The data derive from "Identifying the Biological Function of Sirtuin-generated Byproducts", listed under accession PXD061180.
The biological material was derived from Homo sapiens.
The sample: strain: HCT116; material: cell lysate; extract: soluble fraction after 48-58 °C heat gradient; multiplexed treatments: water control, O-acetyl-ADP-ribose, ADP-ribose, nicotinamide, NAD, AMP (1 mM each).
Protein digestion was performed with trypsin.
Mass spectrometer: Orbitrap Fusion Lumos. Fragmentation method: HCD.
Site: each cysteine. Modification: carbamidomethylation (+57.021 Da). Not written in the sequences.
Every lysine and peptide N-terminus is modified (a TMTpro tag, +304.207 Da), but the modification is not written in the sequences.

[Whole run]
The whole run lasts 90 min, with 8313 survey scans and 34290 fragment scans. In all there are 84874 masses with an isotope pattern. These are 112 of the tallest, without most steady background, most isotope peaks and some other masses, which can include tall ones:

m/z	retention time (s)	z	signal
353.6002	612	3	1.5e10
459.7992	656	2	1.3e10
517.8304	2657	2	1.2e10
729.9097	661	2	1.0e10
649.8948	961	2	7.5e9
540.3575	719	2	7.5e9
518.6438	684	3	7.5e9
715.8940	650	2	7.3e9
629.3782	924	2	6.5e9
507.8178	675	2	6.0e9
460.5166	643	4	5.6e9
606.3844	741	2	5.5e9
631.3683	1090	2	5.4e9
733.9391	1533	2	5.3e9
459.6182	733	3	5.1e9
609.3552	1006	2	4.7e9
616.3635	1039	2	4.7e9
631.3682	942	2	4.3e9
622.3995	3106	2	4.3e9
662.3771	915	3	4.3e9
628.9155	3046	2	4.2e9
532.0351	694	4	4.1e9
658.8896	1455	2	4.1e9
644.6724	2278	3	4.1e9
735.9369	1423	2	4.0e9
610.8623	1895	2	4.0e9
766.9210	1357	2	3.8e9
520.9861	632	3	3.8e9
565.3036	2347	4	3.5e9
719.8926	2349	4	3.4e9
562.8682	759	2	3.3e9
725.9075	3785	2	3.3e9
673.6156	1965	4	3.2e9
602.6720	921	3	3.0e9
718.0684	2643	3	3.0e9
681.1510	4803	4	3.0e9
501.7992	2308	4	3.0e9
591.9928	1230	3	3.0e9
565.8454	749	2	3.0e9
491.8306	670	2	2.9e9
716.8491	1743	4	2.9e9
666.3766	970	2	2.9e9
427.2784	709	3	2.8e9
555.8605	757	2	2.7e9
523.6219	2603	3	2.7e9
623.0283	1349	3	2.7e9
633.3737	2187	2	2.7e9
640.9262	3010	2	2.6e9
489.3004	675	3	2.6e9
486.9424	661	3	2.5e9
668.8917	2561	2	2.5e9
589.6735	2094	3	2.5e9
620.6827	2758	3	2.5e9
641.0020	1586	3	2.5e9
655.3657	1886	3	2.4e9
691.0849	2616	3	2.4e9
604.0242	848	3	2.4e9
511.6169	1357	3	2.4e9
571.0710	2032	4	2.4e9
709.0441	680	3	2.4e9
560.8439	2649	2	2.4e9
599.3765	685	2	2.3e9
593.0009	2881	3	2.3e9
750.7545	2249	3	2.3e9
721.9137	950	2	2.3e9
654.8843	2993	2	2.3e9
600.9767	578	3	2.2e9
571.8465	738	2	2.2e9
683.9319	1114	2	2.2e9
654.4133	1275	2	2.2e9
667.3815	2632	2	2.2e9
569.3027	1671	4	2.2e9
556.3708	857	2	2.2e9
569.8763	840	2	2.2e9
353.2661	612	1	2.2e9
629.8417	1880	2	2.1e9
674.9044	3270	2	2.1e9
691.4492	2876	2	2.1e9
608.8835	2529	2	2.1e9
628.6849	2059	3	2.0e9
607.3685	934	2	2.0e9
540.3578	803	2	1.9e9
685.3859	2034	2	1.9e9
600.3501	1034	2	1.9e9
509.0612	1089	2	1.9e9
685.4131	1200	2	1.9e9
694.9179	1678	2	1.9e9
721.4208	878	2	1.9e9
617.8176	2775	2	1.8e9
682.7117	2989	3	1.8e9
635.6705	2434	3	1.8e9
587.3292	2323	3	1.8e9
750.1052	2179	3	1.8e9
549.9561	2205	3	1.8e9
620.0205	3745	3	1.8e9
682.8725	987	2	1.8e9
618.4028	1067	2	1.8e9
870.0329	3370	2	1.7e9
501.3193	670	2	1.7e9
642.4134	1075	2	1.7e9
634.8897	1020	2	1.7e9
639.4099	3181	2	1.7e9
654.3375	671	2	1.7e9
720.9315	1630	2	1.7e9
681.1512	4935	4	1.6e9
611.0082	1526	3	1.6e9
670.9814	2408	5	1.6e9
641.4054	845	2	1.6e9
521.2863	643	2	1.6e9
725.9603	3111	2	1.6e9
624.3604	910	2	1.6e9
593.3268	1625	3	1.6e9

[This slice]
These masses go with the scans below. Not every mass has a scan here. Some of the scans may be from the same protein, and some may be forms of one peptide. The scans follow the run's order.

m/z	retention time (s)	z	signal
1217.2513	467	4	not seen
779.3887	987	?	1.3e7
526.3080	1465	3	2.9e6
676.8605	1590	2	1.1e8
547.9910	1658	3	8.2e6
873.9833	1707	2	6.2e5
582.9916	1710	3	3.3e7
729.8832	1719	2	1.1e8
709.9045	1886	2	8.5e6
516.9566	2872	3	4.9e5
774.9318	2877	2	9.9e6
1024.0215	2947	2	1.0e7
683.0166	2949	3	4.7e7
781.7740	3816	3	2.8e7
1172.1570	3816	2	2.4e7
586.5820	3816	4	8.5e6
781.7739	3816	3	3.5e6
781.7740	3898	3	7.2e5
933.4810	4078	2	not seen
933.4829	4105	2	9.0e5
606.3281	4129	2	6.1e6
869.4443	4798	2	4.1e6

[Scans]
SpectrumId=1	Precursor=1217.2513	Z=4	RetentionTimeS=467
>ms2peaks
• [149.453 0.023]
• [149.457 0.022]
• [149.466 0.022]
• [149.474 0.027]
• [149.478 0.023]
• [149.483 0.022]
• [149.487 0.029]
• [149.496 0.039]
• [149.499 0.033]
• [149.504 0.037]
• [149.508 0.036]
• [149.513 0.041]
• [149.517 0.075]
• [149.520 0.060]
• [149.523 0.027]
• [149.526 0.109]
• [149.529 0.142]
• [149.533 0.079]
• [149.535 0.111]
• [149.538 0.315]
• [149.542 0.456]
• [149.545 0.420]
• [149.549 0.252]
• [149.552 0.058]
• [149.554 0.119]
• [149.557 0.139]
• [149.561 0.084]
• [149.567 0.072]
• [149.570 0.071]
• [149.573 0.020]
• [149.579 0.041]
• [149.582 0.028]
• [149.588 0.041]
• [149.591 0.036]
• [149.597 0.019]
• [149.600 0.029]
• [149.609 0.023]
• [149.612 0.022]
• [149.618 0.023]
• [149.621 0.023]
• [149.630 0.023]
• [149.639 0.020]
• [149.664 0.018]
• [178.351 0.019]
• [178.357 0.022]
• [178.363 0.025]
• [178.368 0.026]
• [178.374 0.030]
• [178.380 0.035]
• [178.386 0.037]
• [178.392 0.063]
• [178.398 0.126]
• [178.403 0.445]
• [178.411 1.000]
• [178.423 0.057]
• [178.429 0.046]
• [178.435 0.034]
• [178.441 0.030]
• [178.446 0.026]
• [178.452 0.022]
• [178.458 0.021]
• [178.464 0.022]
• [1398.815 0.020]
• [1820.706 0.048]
Assigned peaks: no assignments
Putative IDs: unidentified

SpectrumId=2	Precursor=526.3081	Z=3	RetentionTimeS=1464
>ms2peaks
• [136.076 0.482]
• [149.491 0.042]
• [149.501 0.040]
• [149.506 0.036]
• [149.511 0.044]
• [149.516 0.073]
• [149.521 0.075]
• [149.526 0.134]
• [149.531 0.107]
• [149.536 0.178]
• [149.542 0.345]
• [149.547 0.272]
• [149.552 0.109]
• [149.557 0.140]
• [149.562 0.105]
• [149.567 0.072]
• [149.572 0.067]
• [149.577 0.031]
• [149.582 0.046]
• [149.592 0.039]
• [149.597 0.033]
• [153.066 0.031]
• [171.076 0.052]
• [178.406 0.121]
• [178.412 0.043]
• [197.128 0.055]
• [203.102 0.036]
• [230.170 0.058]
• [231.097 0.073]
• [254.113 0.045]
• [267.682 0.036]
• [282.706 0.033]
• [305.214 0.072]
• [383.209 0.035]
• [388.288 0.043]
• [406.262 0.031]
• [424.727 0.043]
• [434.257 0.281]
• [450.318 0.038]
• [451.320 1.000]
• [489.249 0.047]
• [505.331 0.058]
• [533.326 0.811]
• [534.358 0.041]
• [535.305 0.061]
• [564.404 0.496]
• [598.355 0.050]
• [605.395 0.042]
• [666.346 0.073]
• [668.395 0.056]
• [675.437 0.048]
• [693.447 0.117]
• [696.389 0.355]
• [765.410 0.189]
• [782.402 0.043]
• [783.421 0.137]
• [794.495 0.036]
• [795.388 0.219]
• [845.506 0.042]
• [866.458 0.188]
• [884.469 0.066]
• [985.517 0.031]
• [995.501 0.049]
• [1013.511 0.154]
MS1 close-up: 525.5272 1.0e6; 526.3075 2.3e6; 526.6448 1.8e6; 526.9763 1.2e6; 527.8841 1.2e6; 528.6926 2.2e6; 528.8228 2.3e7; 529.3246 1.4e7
Assigned peaks: 451.320 [y1], 564.404 [y2], 282.706 [y2^2], 693.447 [y3], 794.495 [y4], 434.257 [b1], 533.326 [b2], 696.389 [b3], 783.421 [b4], 884.469 [b5], 1013.511 [b6], 675.437 [y3-H2O], 765.410 [b4-H2O], 866.458 [b5-H2O], 995.501 [b6-H2O], 406.262 [a1], 505.331 [a2], 668.395 [a3], 985.517 [a6], 203.102 [internal-TE-CO], 231.097 [internal-TE], 136.076 [imm(Y)], 305.214 [tag ion]
Putative IDs:
1. EVYSTEIK: very high, 99%
From: RuvB-like 1 (RUVBL1, Q9Y265)

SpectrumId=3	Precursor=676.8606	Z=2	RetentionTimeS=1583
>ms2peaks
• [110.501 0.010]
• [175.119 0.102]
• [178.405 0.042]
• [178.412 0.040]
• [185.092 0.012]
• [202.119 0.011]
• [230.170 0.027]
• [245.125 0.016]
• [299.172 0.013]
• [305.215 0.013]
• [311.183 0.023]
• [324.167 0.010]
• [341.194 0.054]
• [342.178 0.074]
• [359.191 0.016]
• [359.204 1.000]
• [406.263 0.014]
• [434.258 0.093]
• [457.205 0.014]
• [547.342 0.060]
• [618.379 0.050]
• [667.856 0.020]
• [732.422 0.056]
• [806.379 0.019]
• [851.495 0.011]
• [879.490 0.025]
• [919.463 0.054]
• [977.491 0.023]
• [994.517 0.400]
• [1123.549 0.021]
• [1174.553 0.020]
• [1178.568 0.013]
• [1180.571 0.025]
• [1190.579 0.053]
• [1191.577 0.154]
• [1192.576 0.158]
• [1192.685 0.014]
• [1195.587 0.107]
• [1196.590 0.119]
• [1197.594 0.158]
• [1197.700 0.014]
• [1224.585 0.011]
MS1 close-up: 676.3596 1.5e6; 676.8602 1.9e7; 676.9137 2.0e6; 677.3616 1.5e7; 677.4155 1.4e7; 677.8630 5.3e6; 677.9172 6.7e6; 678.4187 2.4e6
Assigned peaks: 175.119 [y1], 359.204 [y3], 806.379 [y7], 919.463 [y8], 434.258 [b1], 547.342 [b2], 618.379 [b3], 732.422 [b4], 879.490 [b5], 994.517 [b6], 245.125 [y2-NH3], 341.194 [y3-H2O], 342.178 [y3-NH3], 457.205 [y4-NH3], 977.491 [b6-NH3], 406.263 [a1], 851.495 [a5], 667.856 [precursor-H2O^2], 185.092 [internal-PS], 299.172 [internal-LAN], 305.215 [tag ion]
Putative IDs:
1. ELANFDPSR: very high, 99%
From: Lipolysis-stimulated lipoprotein receptor (LSR, Q86X29)

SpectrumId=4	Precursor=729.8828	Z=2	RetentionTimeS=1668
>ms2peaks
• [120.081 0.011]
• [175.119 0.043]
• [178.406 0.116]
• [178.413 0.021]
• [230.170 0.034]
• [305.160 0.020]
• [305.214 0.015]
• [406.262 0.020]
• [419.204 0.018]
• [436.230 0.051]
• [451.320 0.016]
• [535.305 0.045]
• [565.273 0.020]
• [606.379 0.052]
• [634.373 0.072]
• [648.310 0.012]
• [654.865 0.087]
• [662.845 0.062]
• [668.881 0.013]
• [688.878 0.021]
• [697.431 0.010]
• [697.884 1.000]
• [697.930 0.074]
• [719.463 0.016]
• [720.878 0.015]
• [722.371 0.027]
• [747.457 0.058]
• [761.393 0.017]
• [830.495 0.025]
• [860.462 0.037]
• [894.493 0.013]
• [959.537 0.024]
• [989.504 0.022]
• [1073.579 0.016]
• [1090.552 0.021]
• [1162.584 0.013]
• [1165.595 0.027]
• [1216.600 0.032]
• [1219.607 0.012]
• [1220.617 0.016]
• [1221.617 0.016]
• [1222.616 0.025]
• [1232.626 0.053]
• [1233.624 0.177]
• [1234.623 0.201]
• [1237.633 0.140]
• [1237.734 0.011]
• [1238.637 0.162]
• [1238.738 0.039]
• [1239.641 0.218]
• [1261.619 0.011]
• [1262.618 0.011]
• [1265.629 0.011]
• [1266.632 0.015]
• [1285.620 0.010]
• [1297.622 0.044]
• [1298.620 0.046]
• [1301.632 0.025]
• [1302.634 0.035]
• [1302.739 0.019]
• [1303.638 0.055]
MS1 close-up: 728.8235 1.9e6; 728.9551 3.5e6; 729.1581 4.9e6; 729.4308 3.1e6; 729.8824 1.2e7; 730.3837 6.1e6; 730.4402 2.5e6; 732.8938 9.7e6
Assigned peaks: 175.119 [y1], 436.230 [y3], 565.273 [y4], 406.262 [b1], 535.305 [b2], 634.373 [b3], 747.457 [b4], 894.493 [b5], 305.160 [y2-NH3], 419.204 [y3-NH3], 648.310 [y5-CH4SO], 761.393 [y6-CH4SO], 860.462 [y7-CH4SO], 989.504 [y8-CH4SO], 830.495 [b5-CH4SO], 959.537 [b6-CH4SO], 1073.579 [b7-CH4SO], 1266.632 [b8-H2O], 606.379 [a3], 719.463 [a4], 697.884 [precursor-CH4SO^2], 720.878 [precursor-H2O^2], 120.081 [imm(F)], 305.214 [tag ion]
Putative IDs:
1. TEVLM(+15.99)ENFR: high, 90%
From: RuvB-like 1 (RUVBL1, Q9Y265)

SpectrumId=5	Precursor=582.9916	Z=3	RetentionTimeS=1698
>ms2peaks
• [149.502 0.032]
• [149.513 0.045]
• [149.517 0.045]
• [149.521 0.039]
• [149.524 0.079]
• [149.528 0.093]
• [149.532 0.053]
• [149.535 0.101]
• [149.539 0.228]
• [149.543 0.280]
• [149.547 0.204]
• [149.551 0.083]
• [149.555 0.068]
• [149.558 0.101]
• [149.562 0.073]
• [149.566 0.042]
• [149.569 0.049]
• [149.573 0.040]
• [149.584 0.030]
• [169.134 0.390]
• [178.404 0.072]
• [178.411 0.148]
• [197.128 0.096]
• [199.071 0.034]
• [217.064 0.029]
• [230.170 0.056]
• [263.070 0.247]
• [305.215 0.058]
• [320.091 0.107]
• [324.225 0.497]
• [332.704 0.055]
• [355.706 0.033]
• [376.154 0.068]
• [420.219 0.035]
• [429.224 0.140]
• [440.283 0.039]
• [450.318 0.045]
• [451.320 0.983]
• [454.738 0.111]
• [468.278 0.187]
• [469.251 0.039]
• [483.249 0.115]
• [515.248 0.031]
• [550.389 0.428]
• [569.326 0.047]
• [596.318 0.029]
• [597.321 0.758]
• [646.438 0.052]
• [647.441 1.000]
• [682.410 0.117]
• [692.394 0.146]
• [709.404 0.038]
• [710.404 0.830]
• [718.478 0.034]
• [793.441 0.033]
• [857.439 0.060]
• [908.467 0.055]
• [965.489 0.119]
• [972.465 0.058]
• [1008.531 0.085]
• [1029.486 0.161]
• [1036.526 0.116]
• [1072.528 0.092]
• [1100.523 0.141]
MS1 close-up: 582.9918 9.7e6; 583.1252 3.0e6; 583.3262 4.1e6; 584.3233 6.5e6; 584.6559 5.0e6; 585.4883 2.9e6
Assigned peaks: 451.320 [y1], 550.389 [y2], 647.441 [y3], 324.225 [y3^2], 718.478 [y4], 468.278 [b1], 597.321 [b2], 710.404 [b3], 857.439 [b4], 972.465 [b5], 1029.486 [b6], 1100.523 [b7], 692.394 [b3-H2O], 793.441 [b4-CH4SO], 908.467 [b5-CH4SO], 965.489 [b6-CH4SO], 1036.526 [b7-CH4SO], 440.283 [a1], 569.326 [a2], 682.410 [a3], 1072.528 [a7], 169.134 [internal-PV-CO], 197.128 [internal-PV], 263.070 [internal-M(+15.99)D], 320.091 [internal-M(+15.99)DG], 376.154 [internal-IM(+15.99)D], 305.215 [tag ion]
Putative IDs:
1. YEIM(+15.99)DGAPVK: very high, 99%
From: Vacuolar protein sorting-associated protein 26A (VPS26A, O75436)

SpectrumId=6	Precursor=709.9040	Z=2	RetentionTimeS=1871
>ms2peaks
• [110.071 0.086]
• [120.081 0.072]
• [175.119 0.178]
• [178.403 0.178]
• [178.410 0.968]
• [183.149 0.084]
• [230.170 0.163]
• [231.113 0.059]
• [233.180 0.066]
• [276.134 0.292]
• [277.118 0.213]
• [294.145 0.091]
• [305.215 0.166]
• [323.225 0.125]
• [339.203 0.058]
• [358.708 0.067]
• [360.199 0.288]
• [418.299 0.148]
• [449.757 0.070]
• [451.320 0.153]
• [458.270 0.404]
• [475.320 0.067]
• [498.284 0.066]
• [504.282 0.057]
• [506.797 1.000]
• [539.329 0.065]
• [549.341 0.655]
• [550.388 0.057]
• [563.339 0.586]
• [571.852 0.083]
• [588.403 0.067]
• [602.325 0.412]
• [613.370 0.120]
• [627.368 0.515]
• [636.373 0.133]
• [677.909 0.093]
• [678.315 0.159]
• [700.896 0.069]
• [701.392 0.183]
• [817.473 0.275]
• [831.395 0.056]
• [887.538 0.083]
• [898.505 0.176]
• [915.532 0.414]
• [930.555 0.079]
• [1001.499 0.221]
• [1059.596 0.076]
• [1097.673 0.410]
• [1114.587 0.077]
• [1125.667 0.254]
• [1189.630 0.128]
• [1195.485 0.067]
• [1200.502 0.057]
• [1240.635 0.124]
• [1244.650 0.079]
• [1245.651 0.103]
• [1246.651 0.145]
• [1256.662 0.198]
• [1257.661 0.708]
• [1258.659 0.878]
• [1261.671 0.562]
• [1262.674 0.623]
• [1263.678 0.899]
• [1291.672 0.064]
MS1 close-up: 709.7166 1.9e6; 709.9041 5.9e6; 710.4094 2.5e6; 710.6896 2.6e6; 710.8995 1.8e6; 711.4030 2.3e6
Assigned peaks: 175.119 [y1], 360.199 [y3], 602.325 [y5], 831.395 [y7], 1001.499 [y9], 418.299 [b1], 475.320 [b2], 588.403 [b3], 817.473 [b5], 930.555 [b6], 1059.596 [b7], 700.896 [precursor-H2O^2], 701.392 [precursor-NH3^2], 305.215 [tag ion]
Putative IDs:
1. LGINDIEGQR: high, 90%
From: AT-rich interactive domain-containing protein 2 (ARID2, Q68CP9)

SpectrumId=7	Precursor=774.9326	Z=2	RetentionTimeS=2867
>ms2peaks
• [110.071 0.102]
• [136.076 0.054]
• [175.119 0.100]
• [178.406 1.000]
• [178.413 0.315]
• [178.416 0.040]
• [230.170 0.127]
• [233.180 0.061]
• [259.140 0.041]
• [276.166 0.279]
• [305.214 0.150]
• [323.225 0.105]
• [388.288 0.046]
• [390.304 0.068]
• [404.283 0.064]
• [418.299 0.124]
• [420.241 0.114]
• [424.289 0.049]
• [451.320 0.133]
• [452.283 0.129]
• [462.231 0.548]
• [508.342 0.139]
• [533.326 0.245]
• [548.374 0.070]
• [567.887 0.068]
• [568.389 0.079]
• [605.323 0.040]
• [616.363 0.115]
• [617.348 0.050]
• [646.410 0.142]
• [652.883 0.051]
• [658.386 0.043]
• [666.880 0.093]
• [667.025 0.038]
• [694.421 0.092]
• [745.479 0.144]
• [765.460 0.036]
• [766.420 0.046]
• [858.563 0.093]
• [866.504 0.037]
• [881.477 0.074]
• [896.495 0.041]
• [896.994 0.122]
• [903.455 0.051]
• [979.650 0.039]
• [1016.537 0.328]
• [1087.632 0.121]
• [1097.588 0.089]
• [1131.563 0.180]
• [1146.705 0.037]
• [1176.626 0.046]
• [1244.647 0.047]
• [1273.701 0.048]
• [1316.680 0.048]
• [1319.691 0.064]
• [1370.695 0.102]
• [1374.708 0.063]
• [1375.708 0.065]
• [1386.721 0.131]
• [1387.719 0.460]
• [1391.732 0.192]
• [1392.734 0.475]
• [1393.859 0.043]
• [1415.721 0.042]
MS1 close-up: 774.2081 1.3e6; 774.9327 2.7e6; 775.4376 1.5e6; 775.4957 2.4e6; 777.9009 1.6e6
Assigned peaks: 175.119 [y1], 276.166 [y2], 462.231 [y4], 903.455 [y8], 1016.537 [y9], 1131.563 [y10], 418.299 [b1], 533.326 [b2], 646.410 [b3], 745.479 [b4], 858.563 [b5], 1087.632 [b7], 1273.701 [b9], 259.140 [y2-NH3], 390.304 [a1], 766.420 [precursor-NH3^2], 305.214 [tag ion]
Putative IDs:
1. IDIVLNDGETR: very high, 99%
From: Vacuolar protein sorting-associated protein 26A (VPS26A, O75436)

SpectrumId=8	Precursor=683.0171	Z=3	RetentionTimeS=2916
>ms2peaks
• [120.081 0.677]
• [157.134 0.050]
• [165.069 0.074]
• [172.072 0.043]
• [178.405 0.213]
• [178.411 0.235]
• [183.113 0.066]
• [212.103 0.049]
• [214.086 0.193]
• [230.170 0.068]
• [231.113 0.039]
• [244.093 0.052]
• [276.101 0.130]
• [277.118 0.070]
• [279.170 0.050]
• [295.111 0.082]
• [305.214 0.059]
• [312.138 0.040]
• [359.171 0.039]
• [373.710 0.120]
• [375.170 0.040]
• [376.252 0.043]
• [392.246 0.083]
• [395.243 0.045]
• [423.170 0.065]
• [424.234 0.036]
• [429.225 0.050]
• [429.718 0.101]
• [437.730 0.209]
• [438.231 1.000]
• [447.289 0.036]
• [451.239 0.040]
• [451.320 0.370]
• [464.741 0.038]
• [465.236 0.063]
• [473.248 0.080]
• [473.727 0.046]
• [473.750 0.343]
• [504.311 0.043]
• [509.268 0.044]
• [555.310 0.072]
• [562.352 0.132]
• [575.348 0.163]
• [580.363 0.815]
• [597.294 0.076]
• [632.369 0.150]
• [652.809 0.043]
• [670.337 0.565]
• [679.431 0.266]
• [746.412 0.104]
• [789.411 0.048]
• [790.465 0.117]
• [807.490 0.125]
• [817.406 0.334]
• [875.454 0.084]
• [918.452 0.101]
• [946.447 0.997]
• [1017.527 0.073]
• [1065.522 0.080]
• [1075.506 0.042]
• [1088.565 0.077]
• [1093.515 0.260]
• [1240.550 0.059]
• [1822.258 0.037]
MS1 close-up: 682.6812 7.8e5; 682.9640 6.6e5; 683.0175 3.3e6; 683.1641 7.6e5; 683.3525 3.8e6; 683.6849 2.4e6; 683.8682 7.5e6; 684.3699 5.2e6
Assigned peaks: 451.320 [y1], 580.363 [y2], 679.431 [y3], 807.490 [y4], 392.246 [b1], 555.310 [b2], 670.337 [b3], 817.406 [b4], 946.447 [b5], 1093.515 [b6], 1240.550 [b7], 562.352 [y2-H2O], 790.465 [y4-NH3], 395.243 [y4-H2O^2], 1075.506 [b6-H2O], 789.411 [a4], 918.452 [a5], 1065.522 [a6], 276.101 [internal-M(+15.99)Q], 277.118 [internal-FE], 295.111 [internal-FM(+15.99)], 375.170 [internal-M(+15.99)QV], 423.170 [internal-FM(+15.99)Q], 120.081 [imm(F)], 305.214 [tag ion]
Putative IDs:
1. SYDFEFM(+15.99)QVEK: very high, 99%
From: Vacuolar protein sorting-associated protein 26A (VPS26A, O75436)

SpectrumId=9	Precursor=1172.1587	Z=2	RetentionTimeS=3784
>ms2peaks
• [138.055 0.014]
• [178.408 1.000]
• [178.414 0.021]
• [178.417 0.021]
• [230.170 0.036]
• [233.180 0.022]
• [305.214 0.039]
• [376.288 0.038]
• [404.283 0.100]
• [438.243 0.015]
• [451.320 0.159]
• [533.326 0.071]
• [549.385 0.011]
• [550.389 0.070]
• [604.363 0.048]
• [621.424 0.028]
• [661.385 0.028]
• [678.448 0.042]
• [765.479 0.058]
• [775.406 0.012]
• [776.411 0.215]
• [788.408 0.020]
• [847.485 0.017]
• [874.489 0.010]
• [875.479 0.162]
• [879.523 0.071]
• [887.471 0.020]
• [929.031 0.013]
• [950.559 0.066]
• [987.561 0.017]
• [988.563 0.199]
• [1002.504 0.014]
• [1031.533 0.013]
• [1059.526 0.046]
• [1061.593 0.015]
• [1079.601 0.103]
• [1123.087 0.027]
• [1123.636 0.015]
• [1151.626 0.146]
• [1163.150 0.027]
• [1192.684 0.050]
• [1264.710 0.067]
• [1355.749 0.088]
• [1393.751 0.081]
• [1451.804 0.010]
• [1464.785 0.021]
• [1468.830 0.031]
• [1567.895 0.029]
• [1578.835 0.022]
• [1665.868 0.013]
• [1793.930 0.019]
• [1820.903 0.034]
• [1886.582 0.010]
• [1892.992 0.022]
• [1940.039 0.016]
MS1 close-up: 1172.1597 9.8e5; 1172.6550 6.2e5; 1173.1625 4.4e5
Assigned peaks: 451.320 [y1], 550.389 [y2], 621.424 [y3], 678.448 [y4], 765.479 [y5], 879.523 [y6], 950.559 [y7], 1079.601 [y8], 1192.684 [y9], 1355.749 [y10], 1468.830 [y11], 1567.895 [y12], 1940.039 [y16], 404.283 [b1], 533.326 [b2], 604.363 [b3], 661.385 [b4], 776.411 [b5], 875.479 [b6], 988.563 [b7], 1151.626 [b8], 1264.710 [b9], 1393.751 [b10], 1464.785 [b11], 1578.835 [b12], 1665.868 [b13], 1793.930 [b15], 1892.992 [b16], 1061.593 [y8-H2O], 1451.804 [y11-NH3], 376.288 [a1], 847.485 [a6], 1123.636 [a8], 1163.150 [precursor-H2O^2], 305.214 [tag ion]
Putative IDs:
1. VEAGDVIYIEANSGAVK: very high, 99%
From: RuvB-like 1 (RUVBL1, Q9Y265)

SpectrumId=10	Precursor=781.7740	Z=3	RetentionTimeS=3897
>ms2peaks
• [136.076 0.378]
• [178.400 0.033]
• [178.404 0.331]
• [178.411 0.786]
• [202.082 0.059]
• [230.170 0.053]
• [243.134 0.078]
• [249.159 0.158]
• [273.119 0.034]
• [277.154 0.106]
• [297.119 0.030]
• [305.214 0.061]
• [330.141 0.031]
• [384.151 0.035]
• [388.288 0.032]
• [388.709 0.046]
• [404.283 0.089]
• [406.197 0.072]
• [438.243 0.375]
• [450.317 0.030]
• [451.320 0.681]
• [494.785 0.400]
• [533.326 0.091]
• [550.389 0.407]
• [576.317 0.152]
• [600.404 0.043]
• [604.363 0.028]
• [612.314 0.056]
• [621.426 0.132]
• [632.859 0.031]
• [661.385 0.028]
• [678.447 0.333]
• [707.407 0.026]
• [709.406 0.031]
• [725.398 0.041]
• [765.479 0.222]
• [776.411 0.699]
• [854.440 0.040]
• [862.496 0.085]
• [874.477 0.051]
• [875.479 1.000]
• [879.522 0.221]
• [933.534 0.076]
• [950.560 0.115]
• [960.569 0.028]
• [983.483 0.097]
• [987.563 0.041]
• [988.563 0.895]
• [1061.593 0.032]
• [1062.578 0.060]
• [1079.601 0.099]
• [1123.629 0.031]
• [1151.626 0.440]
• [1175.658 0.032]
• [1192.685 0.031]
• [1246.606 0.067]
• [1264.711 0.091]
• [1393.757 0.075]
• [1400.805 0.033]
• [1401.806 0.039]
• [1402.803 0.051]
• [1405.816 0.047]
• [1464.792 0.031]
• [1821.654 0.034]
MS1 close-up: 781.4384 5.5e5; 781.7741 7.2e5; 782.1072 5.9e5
The same neutral mass as scan 9, at another charge, but 2 min later. Recurring here: that scan's y2, y3, y4, y5, y6, y7, y8 and y9.
Assigned peaks: 451.320 [y1], 550.389 [y2], 621.426 [y3], 678.447 [y4], 765.479 [y5], 879.522 [y6], 950.560 [y7], 1079.601 [y8], 1192.685 [y9], 404.283 [b1], 533.326 [b2], 604.363 [b3], 661.385 [b4], 776.411 [b5], 875.479 [b6], 988.563 [b7], 1151.626 [b8], 1264.711 [b9], 1393.757 [b10], 1464.792 [b11], 862.496 [y6-NH3], 933.534 [y7-NH3], 1061.593 [y8-H2O], 1062.578 [y8-NH3], 1175.658 [y9-NH3], 960.569 [a7], 1123.629 [a8], 202.082 [internal-NS], 243.134 [internal-IE], 249.159 [internal-IY-CO], 273.119 [internal-ANS], 277.154 [internal-IY], 330.141 [internal-ANSG], 406.197 [internal-YIE], 136.076 [imm(Y)], 305.214 [tag ion]
Putative IDs:
1. VEAGDVIYIEANSGAVK: very high, 99%
From: RuvB-like 1 (RUVBL1, Q9Y265)

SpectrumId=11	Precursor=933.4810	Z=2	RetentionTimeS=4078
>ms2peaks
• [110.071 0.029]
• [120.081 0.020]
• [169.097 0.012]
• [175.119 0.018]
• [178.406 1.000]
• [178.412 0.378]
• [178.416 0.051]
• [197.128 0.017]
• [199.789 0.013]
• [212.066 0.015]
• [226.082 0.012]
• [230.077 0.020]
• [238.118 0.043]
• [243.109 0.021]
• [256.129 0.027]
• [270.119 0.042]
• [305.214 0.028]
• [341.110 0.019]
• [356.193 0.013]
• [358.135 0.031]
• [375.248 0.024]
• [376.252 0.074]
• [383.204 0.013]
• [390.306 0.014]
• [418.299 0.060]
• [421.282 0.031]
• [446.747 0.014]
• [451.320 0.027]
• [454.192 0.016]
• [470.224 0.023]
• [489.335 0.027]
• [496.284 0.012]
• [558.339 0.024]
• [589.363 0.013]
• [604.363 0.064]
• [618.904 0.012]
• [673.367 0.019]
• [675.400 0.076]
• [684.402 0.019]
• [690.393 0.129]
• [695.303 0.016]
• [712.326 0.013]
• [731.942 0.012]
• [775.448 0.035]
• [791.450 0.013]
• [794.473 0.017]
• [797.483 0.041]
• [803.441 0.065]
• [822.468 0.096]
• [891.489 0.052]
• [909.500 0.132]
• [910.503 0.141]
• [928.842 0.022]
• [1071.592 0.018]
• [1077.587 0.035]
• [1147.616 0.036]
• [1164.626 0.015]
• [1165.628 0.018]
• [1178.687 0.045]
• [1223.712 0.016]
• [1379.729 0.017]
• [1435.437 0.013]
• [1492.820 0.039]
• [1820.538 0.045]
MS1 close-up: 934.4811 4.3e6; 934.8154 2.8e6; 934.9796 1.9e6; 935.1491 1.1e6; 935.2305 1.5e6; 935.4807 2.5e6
Assigned peaks: 418.299 [b1], 489.335 [b2], 604.363 [b3], 675.400 [b4], 822.468 [b5], 909.500 [b6], 1077.587 [b8], 1164.626 [b9], 356.193 [y3-H2O], 891.489 [b6-H2O], 390.306 [a1], 794.473 [a5], 120.081 [imm(F)], 305.214 [tag ion], 910.503 [b6 M+1], 1165.628 [b9 M+1]
Putative IDs:
1. IADAFSPASVDNQLN: very high, 99%
From: Lipolysis-stimulated lipoprotein receptor (LSR, Q86X29)

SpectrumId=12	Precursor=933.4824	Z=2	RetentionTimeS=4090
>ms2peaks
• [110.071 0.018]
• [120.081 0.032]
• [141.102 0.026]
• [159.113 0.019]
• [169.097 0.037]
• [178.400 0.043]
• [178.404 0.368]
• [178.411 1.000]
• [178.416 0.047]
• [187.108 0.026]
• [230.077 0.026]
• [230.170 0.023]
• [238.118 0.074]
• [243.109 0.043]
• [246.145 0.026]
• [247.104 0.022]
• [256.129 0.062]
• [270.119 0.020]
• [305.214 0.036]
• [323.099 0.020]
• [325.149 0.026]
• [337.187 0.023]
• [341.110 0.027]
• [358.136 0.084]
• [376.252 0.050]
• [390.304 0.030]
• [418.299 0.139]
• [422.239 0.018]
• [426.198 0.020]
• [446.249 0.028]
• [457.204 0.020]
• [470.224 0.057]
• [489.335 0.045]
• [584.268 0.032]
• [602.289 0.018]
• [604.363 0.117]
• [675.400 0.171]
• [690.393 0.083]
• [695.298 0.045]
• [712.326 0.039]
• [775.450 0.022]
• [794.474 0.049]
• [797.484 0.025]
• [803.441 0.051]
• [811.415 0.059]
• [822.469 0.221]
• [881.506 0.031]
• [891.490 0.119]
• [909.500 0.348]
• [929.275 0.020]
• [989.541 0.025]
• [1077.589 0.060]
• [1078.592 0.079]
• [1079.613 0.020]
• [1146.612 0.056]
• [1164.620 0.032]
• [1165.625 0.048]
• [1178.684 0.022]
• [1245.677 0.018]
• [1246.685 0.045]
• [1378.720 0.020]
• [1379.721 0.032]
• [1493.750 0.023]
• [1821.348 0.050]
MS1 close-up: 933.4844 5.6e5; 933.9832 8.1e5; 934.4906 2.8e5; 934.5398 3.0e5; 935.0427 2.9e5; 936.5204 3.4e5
Same precursor as scan 11 and at about the same time. The peaks in common include that scan's b1, b2, b3, b4, b5, b6, b8 and b9.
Assigned peaks: 246.145 [y2], 418.299 [b1], 489.335 [b2], 604.363 [b3], 675.400 [b4], 822.469 [b5], 909.500 [b6], 1077.589 [b8], 1164.620 [b9], 1378.720 [b11], 891.490 [b6-H2O], 1146.612 [b9-H2O], 1245.677 [b10-H2O], 390.304 [a1], 794.474 [a5], 881.506 [a6], 238.118 [internal-SPA-H2O], 256.129 [internal-SPA], 358.136 [internal-DNQ], 457.204 [internal-VDNQ], 470.224 [internal-PASVD], 584.268 [internal-PASVDN], 120.081 [imm(F)], 305.214 [tag ion], 1078.592 [b8 M+1], 1379.721 [b11 M+1]
Putative IDs:
1. IADAFSPASVDNQLN: very high, 99%
From: Lipolysis-stimulated lipoprotein receptor (LSR, Q86X29)

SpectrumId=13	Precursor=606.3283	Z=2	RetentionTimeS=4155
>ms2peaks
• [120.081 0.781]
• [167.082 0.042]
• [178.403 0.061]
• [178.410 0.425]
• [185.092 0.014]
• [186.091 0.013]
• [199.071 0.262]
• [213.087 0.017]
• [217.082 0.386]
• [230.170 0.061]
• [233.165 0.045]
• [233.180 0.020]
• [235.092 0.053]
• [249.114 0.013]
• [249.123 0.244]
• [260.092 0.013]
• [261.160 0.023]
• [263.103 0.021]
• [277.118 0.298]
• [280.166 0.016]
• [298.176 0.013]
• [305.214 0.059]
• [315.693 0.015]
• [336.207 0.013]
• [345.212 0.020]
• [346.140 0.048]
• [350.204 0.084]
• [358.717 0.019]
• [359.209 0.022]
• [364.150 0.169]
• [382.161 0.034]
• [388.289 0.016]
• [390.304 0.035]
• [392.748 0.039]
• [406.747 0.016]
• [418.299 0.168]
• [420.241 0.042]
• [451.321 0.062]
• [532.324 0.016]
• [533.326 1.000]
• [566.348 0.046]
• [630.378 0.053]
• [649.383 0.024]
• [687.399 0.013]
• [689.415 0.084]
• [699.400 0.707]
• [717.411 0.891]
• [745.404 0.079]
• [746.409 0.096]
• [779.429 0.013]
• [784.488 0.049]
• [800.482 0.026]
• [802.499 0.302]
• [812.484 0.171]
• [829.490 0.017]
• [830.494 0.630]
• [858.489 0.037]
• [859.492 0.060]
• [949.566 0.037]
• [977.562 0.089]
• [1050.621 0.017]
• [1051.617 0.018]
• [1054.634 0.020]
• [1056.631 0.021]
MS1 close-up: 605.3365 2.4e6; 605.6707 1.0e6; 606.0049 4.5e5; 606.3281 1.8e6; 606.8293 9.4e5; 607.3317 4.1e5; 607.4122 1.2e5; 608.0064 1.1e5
Assigned peaks: 235.092 [y2], 382.161 [y3], 418.299 [b1], 533.326 [b2], 630.378 [b3], 717.411 [b4], 830.494 [b5], 977.562 [b6], 217.082 [y2-H2O], 364.150 [y3-H2O], 699.400 [b4-H2O], 812.484 [b5-H2O], 390.304 [a1], 689.415 [a4], 802.499 [a5], 949.566 [a6], 167.082 [internal-PS-H2O], 185.092 [internal-PS], 213.087 [internal-DP], 233.165 [internal-IF-CO], 249.123 [internal-FE-CO], 261.160 [internal-IF], 277.118 [internal-FE], 280.166 [internal-PSI-H2O], 298.176 [internal-PSI], 120.081 [imm(F)], 305.214 [tag ion]
Putative IDs:
1. LDPSIFES: very high, 99%
From: RuvB-like 1 (RUVBL1, Q9Y265)

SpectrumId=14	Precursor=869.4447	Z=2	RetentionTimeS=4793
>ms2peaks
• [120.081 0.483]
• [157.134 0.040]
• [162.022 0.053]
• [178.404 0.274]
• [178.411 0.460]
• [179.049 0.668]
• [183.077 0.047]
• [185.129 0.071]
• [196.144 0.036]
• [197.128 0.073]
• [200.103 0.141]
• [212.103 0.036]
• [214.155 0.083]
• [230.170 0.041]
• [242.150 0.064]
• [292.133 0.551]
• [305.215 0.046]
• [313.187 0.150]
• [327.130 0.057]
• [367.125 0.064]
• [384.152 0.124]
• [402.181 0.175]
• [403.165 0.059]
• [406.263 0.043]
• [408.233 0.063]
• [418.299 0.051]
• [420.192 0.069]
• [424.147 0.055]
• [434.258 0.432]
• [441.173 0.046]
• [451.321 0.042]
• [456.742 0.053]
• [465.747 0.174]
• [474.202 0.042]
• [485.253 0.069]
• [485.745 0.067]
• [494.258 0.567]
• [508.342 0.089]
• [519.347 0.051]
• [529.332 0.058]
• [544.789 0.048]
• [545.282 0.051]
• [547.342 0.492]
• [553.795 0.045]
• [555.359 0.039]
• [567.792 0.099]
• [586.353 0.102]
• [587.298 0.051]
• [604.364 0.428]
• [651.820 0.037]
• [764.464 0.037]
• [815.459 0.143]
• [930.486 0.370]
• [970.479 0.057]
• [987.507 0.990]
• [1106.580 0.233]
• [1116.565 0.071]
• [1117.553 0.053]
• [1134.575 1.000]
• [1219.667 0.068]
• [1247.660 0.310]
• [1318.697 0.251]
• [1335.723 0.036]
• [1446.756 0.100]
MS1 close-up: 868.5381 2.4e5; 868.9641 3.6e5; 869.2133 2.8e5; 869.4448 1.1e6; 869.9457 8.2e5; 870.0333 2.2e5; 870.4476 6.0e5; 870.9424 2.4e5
Assigned peaks: 179.049 [y1], 292.133 [y2], 420.192 [y3], 434.258 [b1], 547.342 [b2], 604.364 [b3], 815.459 [b5], 930.486 [b6], 987.507 [b7], 1134.575 [b8], 1247.660 [b9], 1318.697 [b10], 1446.756 [b11], 402.181 [y3-H2O], 403.165 [y3-NH3], 474.202 [y4-NH3], 529.332 [b2-H2O], 586.353 [b3-H2O], 970.479 [b7-NH3], 1116.565 [b8-H2O], 1117.553 [b8-NH3], 406.263 [a1], 519.347 [a2], 1106.580 [a8], 1219.667 [a9], 157.134 [internal-LA-CO], 185.129 [internal-LA], 200.103 [internal-AQ], 212.103 [internal-PN], 214.155 [internal-QL-CO], 242.150 [internal-QL], 313.187 [internal-LAQ], 327.130 [internal-PND], 384.152 [internal-GPND], 120.081 [imm(F)], 305.215 [tag ion]
Putative IDs:
1. EIGPNDGFLAQLC: very high, 99%
From: Dual specificity protein phosphatase 3 (DUSP3, P51452)

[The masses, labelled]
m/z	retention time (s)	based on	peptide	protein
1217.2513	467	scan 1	unlabelled	-
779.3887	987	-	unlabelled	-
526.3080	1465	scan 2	EVYSTEIK	RUVBL1
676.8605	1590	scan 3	ELANFDPSR	LSR
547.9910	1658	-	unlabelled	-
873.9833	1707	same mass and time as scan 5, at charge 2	YEIM(+15.99)DGAPVK	VPS26A
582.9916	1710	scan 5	YEIM(+15.99)DGAPVK	VPS26A
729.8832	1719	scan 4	TEVLM(+15.99)ENFR	RUVBL1
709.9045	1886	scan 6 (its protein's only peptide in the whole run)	LGINDIEGQR	ARID2 (rests on one peptide)
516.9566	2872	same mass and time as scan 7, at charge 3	IDIVLNDGETR	VPS26A
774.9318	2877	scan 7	IDIVLNDGETR	VPS26A
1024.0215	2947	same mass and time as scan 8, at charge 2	SYDFEFM(+15.99)QVEK	VPS26A
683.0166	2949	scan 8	SYDFEFM(+15.99)QVEK	VPS26A
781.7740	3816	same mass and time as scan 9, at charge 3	VEAGDVIYIEANSGAVK	RUVBL1
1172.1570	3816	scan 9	VEAGDVIYIEANSGAVK	RUVBL1
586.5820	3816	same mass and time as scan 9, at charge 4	VEAGDVIYIEANSGAVK	RUVBL1
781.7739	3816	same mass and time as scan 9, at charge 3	VEAGDVIYIEANSGAVK	RUVBL1
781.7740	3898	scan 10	VEAGDVIYIEANSGAVK	RUVBL1
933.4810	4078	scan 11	IADAFSPASVDNQLN	LSR
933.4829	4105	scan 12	IADAFSPASVDNQLN	LSR
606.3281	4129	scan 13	LDPSIFES	RUVBL1
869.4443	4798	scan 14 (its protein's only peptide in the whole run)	EIGPNDGFLAQLC	DUSP3 (rests on one peptide)

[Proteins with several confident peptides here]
- Scans 2, 4, 9, 10 and 13: 4 peptides of RuvB-like 1 (RUVBL1, Q9Y265). These scans cover residues 100-107, 109-117, 172-179 and 185-201 of its 456 residues.
- Scans 3, 11 and 12: 2 peptides of Lipolysis-stimulated lipoprotein receptor (LSR, Q86X29). These scans cover residues 136-150 and 411-419 of its 649 residues.
- Scans 5, 7 and 8: 3 peptides of Vacuolar protein sorting-associated protein 26A (VPS26A, O75436). These scans cover residues 14-24, 106-116 and 233-242 of its 327 residues.